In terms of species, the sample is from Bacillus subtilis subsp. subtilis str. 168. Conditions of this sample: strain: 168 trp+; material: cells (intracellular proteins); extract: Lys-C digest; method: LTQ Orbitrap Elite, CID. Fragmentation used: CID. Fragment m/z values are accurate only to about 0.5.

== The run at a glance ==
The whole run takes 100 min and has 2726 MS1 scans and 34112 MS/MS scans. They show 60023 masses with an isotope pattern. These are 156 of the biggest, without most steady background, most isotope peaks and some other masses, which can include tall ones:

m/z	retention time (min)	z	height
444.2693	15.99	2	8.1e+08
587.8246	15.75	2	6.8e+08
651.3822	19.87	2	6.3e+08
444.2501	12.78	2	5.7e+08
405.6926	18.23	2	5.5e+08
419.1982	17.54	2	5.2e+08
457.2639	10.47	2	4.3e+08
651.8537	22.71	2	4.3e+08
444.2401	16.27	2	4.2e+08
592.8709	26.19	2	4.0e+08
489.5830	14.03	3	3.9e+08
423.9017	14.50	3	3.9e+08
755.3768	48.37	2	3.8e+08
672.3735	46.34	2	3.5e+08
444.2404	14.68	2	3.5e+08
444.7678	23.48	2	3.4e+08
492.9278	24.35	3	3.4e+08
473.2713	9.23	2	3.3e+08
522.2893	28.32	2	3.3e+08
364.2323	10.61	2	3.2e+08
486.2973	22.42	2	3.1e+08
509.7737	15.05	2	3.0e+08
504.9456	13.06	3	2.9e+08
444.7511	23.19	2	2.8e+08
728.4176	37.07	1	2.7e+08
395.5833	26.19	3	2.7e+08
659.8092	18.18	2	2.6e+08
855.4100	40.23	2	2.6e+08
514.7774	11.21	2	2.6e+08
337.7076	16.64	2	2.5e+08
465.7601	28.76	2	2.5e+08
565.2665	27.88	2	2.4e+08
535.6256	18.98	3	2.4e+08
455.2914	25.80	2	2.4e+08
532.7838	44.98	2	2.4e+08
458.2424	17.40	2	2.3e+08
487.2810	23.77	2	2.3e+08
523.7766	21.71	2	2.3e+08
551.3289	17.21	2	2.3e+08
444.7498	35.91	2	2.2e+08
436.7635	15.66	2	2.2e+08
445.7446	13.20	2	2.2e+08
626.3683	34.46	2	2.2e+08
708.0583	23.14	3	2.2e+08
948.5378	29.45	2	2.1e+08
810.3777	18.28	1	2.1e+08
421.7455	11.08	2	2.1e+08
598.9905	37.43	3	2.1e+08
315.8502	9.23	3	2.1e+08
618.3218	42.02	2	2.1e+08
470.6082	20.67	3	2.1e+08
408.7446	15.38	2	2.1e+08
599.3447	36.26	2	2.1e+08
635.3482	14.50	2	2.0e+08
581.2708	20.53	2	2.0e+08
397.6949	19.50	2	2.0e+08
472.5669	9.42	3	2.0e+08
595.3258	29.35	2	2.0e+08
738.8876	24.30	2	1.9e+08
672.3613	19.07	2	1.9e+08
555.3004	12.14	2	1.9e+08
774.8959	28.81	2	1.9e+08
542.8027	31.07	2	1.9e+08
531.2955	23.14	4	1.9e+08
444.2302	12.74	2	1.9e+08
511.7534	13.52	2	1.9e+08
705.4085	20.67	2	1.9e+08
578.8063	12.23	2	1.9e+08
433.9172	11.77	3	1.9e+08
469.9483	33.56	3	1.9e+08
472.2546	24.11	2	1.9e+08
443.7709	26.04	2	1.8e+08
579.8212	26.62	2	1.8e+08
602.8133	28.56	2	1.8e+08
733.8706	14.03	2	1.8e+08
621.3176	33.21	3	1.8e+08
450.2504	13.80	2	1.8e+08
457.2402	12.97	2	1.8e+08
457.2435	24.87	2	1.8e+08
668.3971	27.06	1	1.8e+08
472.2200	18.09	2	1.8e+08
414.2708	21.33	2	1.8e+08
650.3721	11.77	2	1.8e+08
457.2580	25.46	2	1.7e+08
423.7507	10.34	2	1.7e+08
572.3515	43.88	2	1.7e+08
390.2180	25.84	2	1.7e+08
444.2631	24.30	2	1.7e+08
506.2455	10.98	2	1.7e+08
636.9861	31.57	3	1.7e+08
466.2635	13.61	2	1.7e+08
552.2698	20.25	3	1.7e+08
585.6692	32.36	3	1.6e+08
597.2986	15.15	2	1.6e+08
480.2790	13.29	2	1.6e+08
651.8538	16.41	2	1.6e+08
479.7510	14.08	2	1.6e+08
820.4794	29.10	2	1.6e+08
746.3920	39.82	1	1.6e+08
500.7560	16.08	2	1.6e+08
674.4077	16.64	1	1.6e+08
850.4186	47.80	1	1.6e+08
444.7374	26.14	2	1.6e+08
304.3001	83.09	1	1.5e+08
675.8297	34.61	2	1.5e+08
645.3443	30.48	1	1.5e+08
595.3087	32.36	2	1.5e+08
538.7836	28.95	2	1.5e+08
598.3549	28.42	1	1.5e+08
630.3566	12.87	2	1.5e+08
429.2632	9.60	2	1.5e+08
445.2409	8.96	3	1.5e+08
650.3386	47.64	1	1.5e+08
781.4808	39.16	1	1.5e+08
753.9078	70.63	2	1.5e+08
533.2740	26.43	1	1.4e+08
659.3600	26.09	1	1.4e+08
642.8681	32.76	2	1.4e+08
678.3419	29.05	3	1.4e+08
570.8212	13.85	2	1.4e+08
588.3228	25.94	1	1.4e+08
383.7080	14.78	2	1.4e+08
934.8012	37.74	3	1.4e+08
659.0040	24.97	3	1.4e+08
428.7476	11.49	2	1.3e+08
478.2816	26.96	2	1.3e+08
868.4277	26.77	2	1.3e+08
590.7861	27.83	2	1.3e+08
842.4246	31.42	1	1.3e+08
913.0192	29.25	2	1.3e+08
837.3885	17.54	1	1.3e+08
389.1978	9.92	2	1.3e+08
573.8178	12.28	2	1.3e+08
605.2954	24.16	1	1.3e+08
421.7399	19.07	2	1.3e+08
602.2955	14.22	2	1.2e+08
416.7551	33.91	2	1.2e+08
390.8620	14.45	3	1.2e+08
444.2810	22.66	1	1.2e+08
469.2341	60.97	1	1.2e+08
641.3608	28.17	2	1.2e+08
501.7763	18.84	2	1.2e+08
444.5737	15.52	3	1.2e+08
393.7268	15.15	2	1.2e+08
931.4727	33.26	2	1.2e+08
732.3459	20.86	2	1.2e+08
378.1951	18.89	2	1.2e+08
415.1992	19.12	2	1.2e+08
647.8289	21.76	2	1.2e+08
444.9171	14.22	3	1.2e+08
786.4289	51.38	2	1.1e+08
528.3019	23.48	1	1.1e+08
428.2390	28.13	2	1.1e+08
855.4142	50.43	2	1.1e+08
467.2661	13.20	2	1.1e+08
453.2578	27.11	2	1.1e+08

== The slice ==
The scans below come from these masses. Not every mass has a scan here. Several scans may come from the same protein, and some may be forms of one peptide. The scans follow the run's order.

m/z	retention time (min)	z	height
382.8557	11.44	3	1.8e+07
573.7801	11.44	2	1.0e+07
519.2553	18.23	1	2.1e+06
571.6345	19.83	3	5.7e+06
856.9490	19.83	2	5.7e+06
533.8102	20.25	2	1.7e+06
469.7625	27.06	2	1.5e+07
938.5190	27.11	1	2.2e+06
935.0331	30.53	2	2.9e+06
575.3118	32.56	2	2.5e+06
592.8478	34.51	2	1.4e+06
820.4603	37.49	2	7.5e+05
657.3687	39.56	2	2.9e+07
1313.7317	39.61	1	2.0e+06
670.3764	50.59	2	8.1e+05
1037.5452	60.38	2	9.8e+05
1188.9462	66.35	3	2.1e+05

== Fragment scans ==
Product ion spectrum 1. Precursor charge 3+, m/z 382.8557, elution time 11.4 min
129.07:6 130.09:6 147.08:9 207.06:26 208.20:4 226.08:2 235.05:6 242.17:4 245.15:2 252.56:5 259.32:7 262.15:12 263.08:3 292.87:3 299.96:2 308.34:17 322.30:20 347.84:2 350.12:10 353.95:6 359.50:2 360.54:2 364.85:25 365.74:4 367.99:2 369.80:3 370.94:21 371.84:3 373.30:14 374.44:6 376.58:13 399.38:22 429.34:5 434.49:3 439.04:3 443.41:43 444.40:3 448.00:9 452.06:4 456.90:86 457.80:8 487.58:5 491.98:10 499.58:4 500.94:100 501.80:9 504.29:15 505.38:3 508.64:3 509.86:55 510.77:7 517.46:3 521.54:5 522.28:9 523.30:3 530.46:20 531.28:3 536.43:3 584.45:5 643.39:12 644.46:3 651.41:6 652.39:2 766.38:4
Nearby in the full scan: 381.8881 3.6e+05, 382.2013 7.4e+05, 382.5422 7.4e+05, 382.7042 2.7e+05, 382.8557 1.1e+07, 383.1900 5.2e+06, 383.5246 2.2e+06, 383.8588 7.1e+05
Sequences that fit:
* SFDRHLEDK [very high, 99%]
Identified fragments:
500.94: b8++
456.90: y7++
443.41: b7++
207.06: a2
399.38: y6++
530.46: y8++
322.30: b5++
504.29: y4
262.15: y2
643.39: b5
350.12: b3
491.98: b8-H2O++
147.08: y1
235.05: b2
130.09: y1-NH3
129.07: y1-H2O
505.38: y4 isotope
644.46: b5 isotope

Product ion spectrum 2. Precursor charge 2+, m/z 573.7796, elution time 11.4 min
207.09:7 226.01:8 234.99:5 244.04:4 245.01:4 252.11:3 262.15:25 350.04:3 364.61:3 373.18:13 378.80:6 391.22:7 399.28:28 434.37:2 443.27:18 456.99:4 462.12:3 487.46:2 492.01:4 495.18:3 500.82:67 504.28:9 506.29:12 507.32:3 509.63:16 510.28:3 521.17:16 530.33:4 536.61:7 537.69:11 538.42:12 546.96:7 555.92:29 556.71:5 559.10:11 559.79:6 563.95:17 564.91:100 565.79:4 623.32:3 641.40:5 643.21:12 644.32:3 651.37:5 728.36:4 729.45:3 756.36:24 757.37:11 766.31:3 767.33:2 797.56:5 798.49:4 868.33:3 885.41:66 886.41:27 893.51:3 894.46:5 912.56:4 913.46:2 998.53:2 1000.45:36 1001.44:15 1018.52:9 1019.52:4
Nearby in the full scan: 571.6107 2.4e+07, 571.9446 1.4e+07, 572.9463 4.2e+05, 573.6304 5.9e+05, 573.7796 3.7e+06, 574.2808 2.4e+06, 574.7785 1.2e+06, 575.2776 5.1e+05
The same neutral mass as scan 1, at another charge and at about the same time. The peaks in common include scan 1's b3, b5, b7++, b8++, y2, y4, y6++ and y8++.
Sequences that fit:
* SFDRHLEDK [very high, 99%]
Identified fragments:
564.91: precursor-H2O++
500.82: b8++
885.41: b7
1000.45: b8
399.28: y6++
886.41: b7 isotope
262.15: y2
756.36: b6
443.27: b7++
1001.44: b8 isotope
373.18: y3-H2O
506.29: b4
643.21: b5
757.37: b6 isotope
504.28: y4
207.09: a2
391.22: y3
797.56: y6
641.40: y5
894.46: y7-H2O
530.33: y8++
912.56: y7
728.36: a6
868.33: b7-NH3
350.04: b3
507.32: b4 isotope
623.32: y5-H2O
644.32: b5 isotope
913.46: y7 isotope

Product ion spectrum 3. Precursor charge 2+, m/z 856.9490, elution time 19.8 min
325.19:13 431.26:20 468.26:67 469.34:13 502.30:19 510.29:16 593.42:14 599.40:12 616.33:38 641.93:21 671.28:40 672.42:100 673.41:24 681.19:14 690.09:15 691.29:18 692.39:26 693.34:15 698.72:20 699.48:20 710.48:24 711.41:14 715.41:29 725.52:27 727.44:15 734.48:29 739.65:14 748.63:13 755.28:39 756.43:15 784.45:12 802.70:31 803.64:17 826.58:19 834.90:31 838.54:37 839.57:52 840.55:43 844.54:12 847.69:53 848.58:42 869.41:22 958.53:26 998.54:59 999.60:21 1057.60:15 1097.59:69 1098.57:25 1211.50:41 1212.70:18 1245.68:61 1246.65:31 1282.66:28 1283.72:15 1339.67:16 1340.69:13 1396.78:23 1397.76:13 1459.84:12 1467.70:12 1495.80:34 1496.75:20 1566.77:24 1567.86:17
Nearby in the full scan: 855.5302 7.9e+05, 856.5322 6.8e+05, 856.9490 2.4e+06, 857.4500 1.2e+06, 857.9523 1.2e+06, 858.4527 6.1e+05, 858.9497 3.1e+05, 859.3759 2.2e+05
Sequences that fit:
* PRVDSTVNEVNAGGVAK [very high, 99%]
Identified fragments:
1097.59: b10
468.26: b4
1245.68: y13
998.54: b9
847.69: precursor-H2O++
1211.50: b11
755.28: b7
616.33: y7
1495.80: b15
1246.65: y13 isotope
715.41: y8
1282.66: b12
958.53: y10
1098.57: b10 isotope
1566.77: b16
1396.78: b14
869.41: b8
999.60: b9 isotope
641.93: b12++
1496.75: b15 isotope
431.26: y5
502.30: y6
1212.70: b11 isotope
1567.86: b16 isotope
1339.67: b13
756.43: b7 isotope
1057.60: y11
727.44: a7
1283.72: b12 isotope
748.63: b15++
1397.76: b14 isotope
325.19: a3
1340.69: b13 isotope
469.34: b4 isotope
844.54: y9
1459.84: y15
599.40: y7-NH3

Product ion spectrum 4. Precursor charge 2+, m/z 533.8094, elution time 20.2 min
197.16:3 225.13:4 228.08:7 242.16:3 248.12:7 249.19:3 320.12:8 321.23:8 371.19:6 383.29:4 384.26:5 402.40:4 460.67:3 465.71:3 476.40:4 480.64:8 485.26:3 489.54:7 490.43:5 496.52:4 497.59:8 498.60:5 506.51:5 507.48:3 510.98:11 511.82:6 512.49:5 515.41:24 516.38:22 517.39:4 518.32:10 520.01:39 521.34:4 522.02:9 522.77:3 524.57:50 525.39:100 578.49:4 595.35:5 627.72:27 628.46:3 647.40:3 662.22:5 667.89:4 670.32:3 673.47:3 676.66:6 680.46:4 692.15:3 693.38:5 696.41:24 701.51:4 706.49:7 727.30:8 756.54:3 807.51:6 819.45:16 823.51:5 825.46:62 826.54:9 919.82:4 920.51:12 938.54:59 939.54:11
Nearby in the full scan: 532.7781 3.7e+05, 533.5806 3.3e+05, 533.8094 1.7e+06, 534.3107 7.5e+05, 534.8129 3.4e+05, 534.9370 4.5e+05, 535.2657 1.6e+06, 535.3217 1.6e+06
Sequences that fit:
* KLETSFITK [very high, 99%]
Identified fragments:
825.46: y7
938.54: y8
524.57: precursor-H2O++
696.41: y6
819.45: b7
920.51: b8
939.54: y8 isotope
826.54: y7 isotope
248.12: y2
706.49: b6
371.19: b3
807.51: y7-H2O
595.35: y5
225.13: b2-NH3
242.16: b2

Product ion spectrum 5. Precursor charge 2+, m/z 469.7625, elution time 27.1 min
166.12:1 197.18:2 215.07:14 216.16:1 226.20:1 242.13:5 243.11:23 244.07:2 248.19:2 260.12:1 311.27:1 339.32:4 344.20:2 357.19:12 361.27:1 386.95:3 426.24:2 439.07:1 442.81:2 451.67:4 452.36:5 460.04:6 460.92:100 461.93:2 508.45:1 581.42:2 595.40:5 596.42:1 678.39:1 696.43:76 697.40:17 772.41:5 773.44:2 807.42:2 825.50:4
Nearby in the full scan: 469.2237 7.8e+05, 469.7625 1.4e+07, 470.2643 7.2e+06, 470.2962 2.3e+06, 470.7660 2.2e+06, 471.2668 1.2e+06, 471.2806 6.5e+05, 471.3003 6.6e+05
Against scan 4, the neutral mass is about 128.09 Da lighter. The peaks in common include scan 4's y2, y5, y6 and y7. Shifted by that mass: that scan's b3 to 243.11 (b2 here).
Sequences that fit:
* LETSFITK [very high, 99%]
Identified fragments:
460.92: precursor-H2O++
696.43: y6
243.11: b2
697.40: y6 isotope
215.07: a2
595.40: y5
825.50: y7
248.19: y2
361.27: y3
596.42: y5 isotope

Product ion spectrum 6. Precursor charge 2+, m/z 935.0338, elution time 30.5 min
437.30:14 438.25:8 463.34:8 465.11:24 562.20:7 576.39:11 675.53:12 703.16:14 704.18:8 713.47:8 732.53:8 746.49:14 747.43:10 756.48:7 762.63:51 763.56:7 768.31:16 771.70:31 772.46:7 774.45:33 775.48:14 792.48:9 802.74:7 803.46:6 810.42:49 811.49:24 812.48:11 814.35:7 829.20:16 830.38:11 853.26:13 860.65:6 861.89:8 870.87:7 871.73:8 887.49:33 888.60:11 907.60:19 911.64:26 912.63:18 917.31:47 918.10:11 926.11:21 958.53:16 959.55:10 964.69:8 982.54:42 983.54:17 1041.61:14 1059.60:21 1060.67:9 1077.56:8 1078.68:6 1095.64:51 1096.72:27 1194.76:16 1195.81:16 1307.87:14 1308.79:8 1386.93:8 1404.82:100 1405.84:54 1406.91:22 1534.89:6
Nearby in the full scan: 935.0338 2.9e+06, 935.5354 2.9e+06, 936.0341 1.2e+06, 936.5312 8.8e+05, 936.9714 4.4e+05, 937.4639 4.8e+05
Sequences that fit:
* LVDHPLVIATPHLGASTK [very high, 99%]
Identified fragments:
1404.82: y14
1405.84: y14 isotope
762.63: y15-H2O++
1095.64: y11
810.42: y8
982.54: y10
887.49: b8
774.45: b7
771.70: y15++
1096.72: y11 isotope
465.11: b4
811.49: y8 isotope
1059.60: b10
926.11: precursor-H2O++
983.54: y10 isotope
829.20: y16++
1194.76: y12
958.53: b9
775.48: b7 isotope
437.30: a4
1041.61: b10-H2O
1307.87: y13
703.16: y14++
746.49: a7
576.39: y6
888.60: b8 isotope
959.55: b9 isotope
1060.67: b10 isotope
792.48: y8-H2O
1308.79: y13 isotope
732.53: b14++
1077.56: y11-H2O
713.47: y7
463.34: y5
756.48: b7-H2O
562.20: b5
1534.89: b15

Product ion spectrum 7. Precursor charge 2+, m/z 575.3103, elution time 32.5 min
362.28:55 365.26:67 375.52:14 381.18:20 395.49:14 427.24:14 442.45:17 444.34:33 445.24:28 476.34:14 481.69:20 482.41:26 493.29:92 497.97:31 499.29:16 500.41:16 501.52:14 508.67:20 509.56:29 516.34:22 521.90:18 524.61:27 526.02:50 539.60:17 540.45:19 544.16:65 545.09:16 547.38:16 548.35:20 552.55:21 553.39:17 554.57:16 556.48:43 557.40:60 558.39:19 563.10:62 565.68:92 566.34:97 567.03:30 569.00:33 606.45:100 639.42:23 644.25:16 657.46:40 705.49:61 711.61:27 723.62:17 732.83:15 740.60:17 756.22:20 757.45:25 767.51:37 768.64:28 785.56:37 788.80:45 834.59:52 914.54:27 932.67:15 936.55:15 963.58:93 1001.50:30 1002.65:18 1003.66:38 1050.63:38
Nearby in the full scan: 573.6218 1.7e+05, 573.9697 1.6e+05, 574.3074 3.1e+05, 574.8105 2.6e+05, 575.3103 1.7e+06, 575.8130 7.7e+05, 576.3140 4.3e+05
Sequences that fit:
* VSEEVLQFAK [very high, 99%]
Identified fragments:
606.45: y5
566.34: precursor-H2O++
963.58: y8
493.29: y4
365.26: y3
705.49: y6
834.59: y7
526.02: y9++
657.46: b6
1003.66: b9
1050.63: y9
785.56: b7
767.51: b7-H2O
445.24: b4
914.54: b8-H2O
482.41: y8++
757.45: a7
639.42: b6-H2O
932.67: b8
427.24: b4-H2O
476.34: y4-NH3

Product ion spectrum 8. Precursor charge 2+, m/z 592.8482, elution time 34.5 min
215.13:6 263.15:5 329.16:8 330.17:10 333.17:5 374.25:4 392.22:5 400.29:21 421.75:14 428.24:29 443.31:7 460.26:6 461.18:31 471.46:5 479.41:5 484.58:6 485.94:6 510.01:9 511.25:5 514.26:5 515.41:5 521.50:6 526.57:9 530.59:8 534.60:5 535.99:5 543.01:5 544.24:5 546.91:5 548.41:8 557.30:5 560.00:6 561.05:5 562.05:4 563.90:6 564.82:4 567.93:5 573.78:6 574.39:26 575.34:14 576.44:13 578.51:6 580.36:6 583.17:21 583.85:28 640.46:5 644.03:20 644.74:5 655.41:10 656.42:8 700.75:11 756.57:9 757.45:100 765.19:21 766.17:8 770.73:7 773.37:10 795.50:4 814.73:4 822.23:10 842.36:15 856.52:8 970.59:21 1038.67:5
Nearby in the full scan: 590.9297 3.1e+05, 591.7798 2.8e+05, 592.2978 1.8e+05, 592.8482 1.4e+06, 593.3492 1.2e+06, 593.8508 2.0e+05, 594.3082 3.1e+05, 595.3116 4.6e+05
Sequences that fit:
* LTNVPDIVSVK [very high, 99%]
Identified fragments:
757.45: y7
428.24: b4
583.85: precursor-H2O++
970.59: y9
400.29: a4
856.52: y8
329.16: b3
215.13: b2
333.17: y3
640.46: b6
1038.67: b10

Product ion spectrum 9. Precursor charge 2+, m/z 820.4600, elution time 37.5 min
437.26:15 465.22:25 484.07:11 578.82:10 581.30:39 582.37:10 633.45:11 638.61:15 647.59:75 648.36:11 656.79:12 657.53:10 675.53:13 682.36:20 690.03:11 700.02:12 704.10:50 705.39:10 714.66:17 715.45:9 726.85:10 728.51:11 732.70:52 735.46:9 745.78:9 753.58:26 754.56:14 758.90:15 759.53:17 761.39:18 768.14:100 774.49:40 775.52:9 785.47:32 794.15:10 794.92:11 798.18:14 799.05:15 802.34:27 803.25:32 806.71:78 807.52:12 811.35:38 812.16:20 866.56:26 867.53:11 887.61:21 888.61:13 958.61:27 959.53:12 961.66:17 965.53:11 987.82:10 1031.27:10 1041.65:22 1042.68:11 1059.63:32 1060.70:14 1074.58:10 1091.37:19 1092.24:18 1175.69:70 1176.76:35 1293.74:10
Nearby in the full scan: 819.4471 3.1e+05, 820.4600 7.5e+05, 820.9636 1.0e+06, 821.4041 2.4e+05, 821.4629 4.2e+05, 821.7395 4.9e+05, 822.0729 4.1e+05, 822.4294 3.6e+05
Against scan 6, the neutral mass is about 229.15 Da lighter. Recurring here: scan 6's b4, b7, b8, b9, b10 and b14++. Moved by the same mass: that scan's y8 to 581.30 (y6 here), y11 to 866.56 (y9 here), y12 to 965.53 (y10 here), y14 to 1175.69 (y12 here).
Sequences that fit:
* LVDHPLVIATPHLGAS [very high, 99%]
Identified fragments:
768.14: b15++
647.59: b12++
1175.69: y12
732.70: b14++
704.10: b13++
774.49: b7
581.30: y6
811.35: precursor-H2O++
1176.76: y12 isotope
1059.63: b10
958.61: b9
866.56: y9
465.22: b4
1041.65: b10-H2O
887.61: b8
682.36: y7
437.26: a4
1060.70: b10 isotope
888.61: b8 isotope
675.53: b6
959.53: b9 isotope
1042.68: b10-H2O isotope
965.53: y10
867.53: y9 isotope
582.37: y6 isotope
1293.74: b12
775.52: b7 isotope

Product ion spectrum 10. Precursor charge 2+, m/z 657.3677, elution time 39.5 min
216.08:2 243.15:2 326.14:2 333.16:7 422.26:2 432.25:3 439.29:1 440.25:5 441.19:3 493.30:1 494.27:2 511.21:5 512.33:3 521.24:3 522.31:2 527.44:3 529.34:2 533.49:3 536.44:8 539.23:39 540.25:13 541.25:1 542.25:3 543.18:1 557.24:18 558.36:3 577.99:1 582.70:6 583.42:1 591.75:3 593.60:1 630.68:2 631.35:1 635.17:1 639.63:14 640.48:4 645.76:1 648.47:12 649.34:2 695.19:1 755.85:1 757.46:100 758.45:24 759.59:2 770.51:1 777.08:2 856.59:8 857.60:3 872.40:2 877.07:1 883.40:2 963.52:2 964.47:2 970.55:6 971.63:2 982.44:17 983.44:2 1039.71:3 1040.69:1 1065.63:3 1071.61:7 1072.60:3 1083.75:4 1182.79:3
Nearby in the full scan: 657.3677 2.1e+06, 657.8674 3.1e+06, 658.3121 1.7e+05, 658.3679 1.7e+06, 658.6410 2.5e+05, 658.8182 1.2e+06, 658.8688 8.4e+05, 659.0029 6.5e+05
Relative to scan 8, this peptide measures about 129.04 Da heavier. Recurring here: scan 8's y3, y7, y8 and y9. Shifted by that mass: scan 8's b4 to 557.24 (b5 here).
Sequences that fit:
* ELTNVPDIVSVK [very high, 99%]
Identified fragments:
757.46: y7
539.23: b5-H2O
758.45: y7 isotope
557.24: b5
648.47: precursor-H2O++
856.59: y8
536.44: y10++
1071.61: y10
333.16: y3
970.55: y9
440.25: b4-H2O
1072.60: y10 isotope
432.25: y4
558.36: b5 isotope
857.60: y8 isotope
971.63: y9 isotope
529.34: a5
963.52: b9-H2O
326.14: b3-H2O

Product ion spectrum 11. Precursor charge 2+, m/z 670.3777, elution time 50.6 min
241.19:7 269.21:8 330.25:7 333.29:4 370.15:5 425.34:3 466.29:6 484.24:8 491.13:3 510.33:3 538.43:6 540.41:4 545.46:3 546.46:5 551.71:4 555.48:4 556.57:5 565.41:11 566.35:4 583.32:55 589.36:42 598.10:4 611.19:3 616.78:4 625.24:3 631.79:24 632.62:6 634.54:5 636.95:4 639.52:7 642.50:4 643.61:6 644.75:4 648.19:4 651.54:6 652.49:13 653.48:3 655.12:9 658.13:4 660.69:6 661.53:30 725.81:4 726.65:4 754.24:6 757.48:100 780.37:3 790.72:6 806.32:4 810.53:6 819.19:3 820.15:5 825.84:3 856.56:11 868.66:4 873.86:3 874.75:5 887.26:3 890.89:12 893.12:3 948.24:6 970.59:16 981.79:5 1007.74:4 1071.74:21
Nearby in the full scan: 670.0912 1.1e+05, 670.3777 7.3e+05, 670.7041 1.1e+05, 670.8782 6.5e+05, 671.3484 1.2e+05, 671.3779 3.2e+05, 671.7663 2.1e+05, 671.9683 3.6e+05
Against scan 10, this peptide measures about 26.02 Da heavier. Shared peaks include scan 10's y3, y7, y8, y9 and y10. Shifted by that mass: that scan's b5 to 583.32.
Sequences that fit:
* (+26)-ELTNVPDIVSVK [high, 85%]
Identified fragments:
757.48: y7
583.32: b5
661.53: precursor-H2O++
1071.74: y10
970.59: y9
652.49: a6
856.56: y8
565.41: b5-H2O
484.24: b4
269.21: b2
241.19: a2
466.29: b4-H2O
370.15: b3
642.50: y6-H2O
333.29: y3
545.46: y5

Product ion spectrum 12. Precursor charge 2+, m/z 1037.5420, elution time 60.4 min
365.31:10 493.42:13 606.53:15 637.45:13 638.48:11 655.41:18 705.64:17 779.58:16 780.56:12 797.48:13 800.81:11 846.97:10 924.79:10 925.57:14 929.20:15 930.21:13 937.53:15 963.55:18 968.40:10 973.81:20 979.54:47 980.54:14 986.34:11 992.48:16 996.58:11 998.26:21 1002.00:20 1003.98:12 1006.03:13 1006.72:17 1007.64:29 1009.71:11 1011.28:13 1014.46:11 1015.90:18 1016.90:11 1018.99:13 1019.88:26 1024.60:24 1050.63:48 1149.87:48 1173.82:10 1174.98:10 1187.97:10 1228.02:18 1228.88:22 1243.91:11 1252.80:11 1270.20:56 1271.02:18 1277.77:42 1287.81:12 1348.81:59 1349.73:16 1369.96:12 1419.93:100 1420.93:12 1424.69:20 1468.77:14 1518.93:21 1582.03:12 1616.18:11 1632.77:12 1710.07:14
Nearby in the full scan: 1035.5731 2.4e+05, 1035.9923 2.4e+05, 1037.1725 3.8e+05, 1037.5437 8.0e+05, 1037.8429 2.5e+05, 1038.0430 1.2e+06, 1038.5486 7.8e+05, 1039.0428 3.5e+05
Compared with scan 7, the neutral mass is about 924.46 Da heavier. Recurring here: scan 7's y3, y4, y5, y6, y8 and y9. Moved by the same mass: that scan's b6 to 1582.03 (b15 here), b7 to 1710.07 (b16 here).
Sequences that fit:
* EAQLNVAAQVSEEVLQFAK [very high, 99%]
Identified fragments:
1419.93: y13
1348.81: y12
1149.87: y10
1050.63: y9
1277.77: y11
1007.64: b10-NH3
1024.60: b10
1518.93: y14
963.55: y8
655.41: b6
1006.72: b10-H2O
705.64: y6
779.58: b8-H2O
1349.73: y12 isotope
606.53: y5
937.53: y17++
925.57: b9
1710.07: b16
1468.77: b14
797.48: b8
637.45: b6-H2O
493.42: y4
1582.03: b15
1420.93: y13 isotope
365.31: y3

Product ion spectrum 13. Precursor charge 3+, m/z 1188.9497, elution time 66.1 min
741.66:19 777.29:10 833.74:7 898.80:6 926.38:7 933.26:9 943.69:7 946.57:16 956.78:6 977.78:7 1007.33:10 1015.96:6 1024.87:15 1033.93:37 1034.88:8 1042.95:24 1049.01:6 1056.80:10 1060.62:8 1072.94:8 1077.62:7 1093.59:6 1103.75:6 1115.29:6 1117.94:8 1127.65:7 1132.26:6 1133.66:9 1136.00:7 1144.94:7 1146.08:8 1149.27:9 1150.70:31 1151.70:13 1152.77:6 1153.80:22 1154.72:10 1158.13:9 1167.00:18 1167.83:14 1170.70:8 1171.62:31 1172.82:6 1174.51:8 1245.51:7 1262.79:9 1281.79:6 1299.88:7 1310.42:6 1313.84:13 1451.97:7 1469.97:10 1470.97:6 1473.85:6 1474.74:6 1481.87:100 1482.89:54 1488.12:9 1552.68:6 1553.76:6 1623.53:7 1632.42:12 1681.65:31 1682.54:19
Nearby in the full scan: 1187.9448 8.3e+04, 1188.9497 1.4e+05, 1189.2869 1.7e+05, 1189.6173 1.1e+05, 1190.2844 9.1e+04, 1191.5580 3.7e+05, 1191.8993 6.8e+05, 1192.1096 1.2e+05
Sequences that fit:
* TSIETIRAALDQGITLIDTAPAYGFGQSEEIVGK [high, 90%]
Identified fragments:
1481.87: y14
1482.89: y14 isotope
1033.93: b20-H2O++
1681.65: b32++
1150.70: y11
1171.62: b11
1042.95: b20++
1153.80: b11-H2O
741.66: y14++
946.57: y9
1151.70: y11 isotope
1313.84: y12
1056.80: b10
1154.72: b11-H2O isotope
1469.97: b14
1007.33: b19++
777.29: y15++ or b15-H2O++
1133.66: y22++ or y11-NH3
1299.88: b12
943.69: b9
1470.97: b14 isotope
1093.59: y10
1172.82: b11 isotope
1281.79: b12-H2O
956.78: b18++
1310.42: b25++

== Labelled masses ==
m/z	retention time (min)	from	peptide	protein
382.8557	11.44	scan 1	SFDRHLEDK	serA
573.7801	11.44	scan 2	SFDRHLEDK	serA
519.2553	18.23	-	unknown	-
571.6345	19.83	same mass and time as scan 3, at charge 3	PRVDSTVNEVNAGGVAK	serA
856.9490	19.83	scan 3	PRVDSTVNEVNAGGVAK	serA
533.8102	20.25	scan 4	KLETSFITK	serA
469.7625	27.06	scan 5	LETSFITK	serA
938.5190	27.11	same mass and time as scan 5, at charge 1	LETSFITK	serA
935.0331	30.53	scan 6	LVDHPLVIATPHLGASTK	serA
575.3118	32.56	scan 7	VSEEVLQFAK	serA
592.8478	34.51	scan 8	LTNVPDIVSVK	serA
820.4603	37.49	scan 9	LVDHPLVIATPHLGAS	serA
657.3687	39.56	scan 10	ELTNVPDIVSVK	serA
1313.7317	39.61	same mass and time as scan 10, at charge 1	ELTNVPDIVSVK	serA
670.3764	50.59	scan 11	(+26)-ELTNVPDIVSVK	serA
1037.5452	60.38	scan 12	EAQLNVAAQVSEEVLQFAK	serA
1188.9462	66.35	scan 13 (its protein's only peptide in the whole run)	TSIETIRAALDQGITLIDTAPAYGFGQSEEIVGK	yhdN (rests on one peptide)

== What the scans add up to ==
- Scans 1, 2, 3, 4, 5, 6, 7, 8, 9, 10, 11 and 12: 10 peptides of D-3-phosphoglycerate dehydrogenase (serA, P35136). These scans cover residues 265-301, 357-365, 374-390, 497-505 and 509-520 of its 525 residues.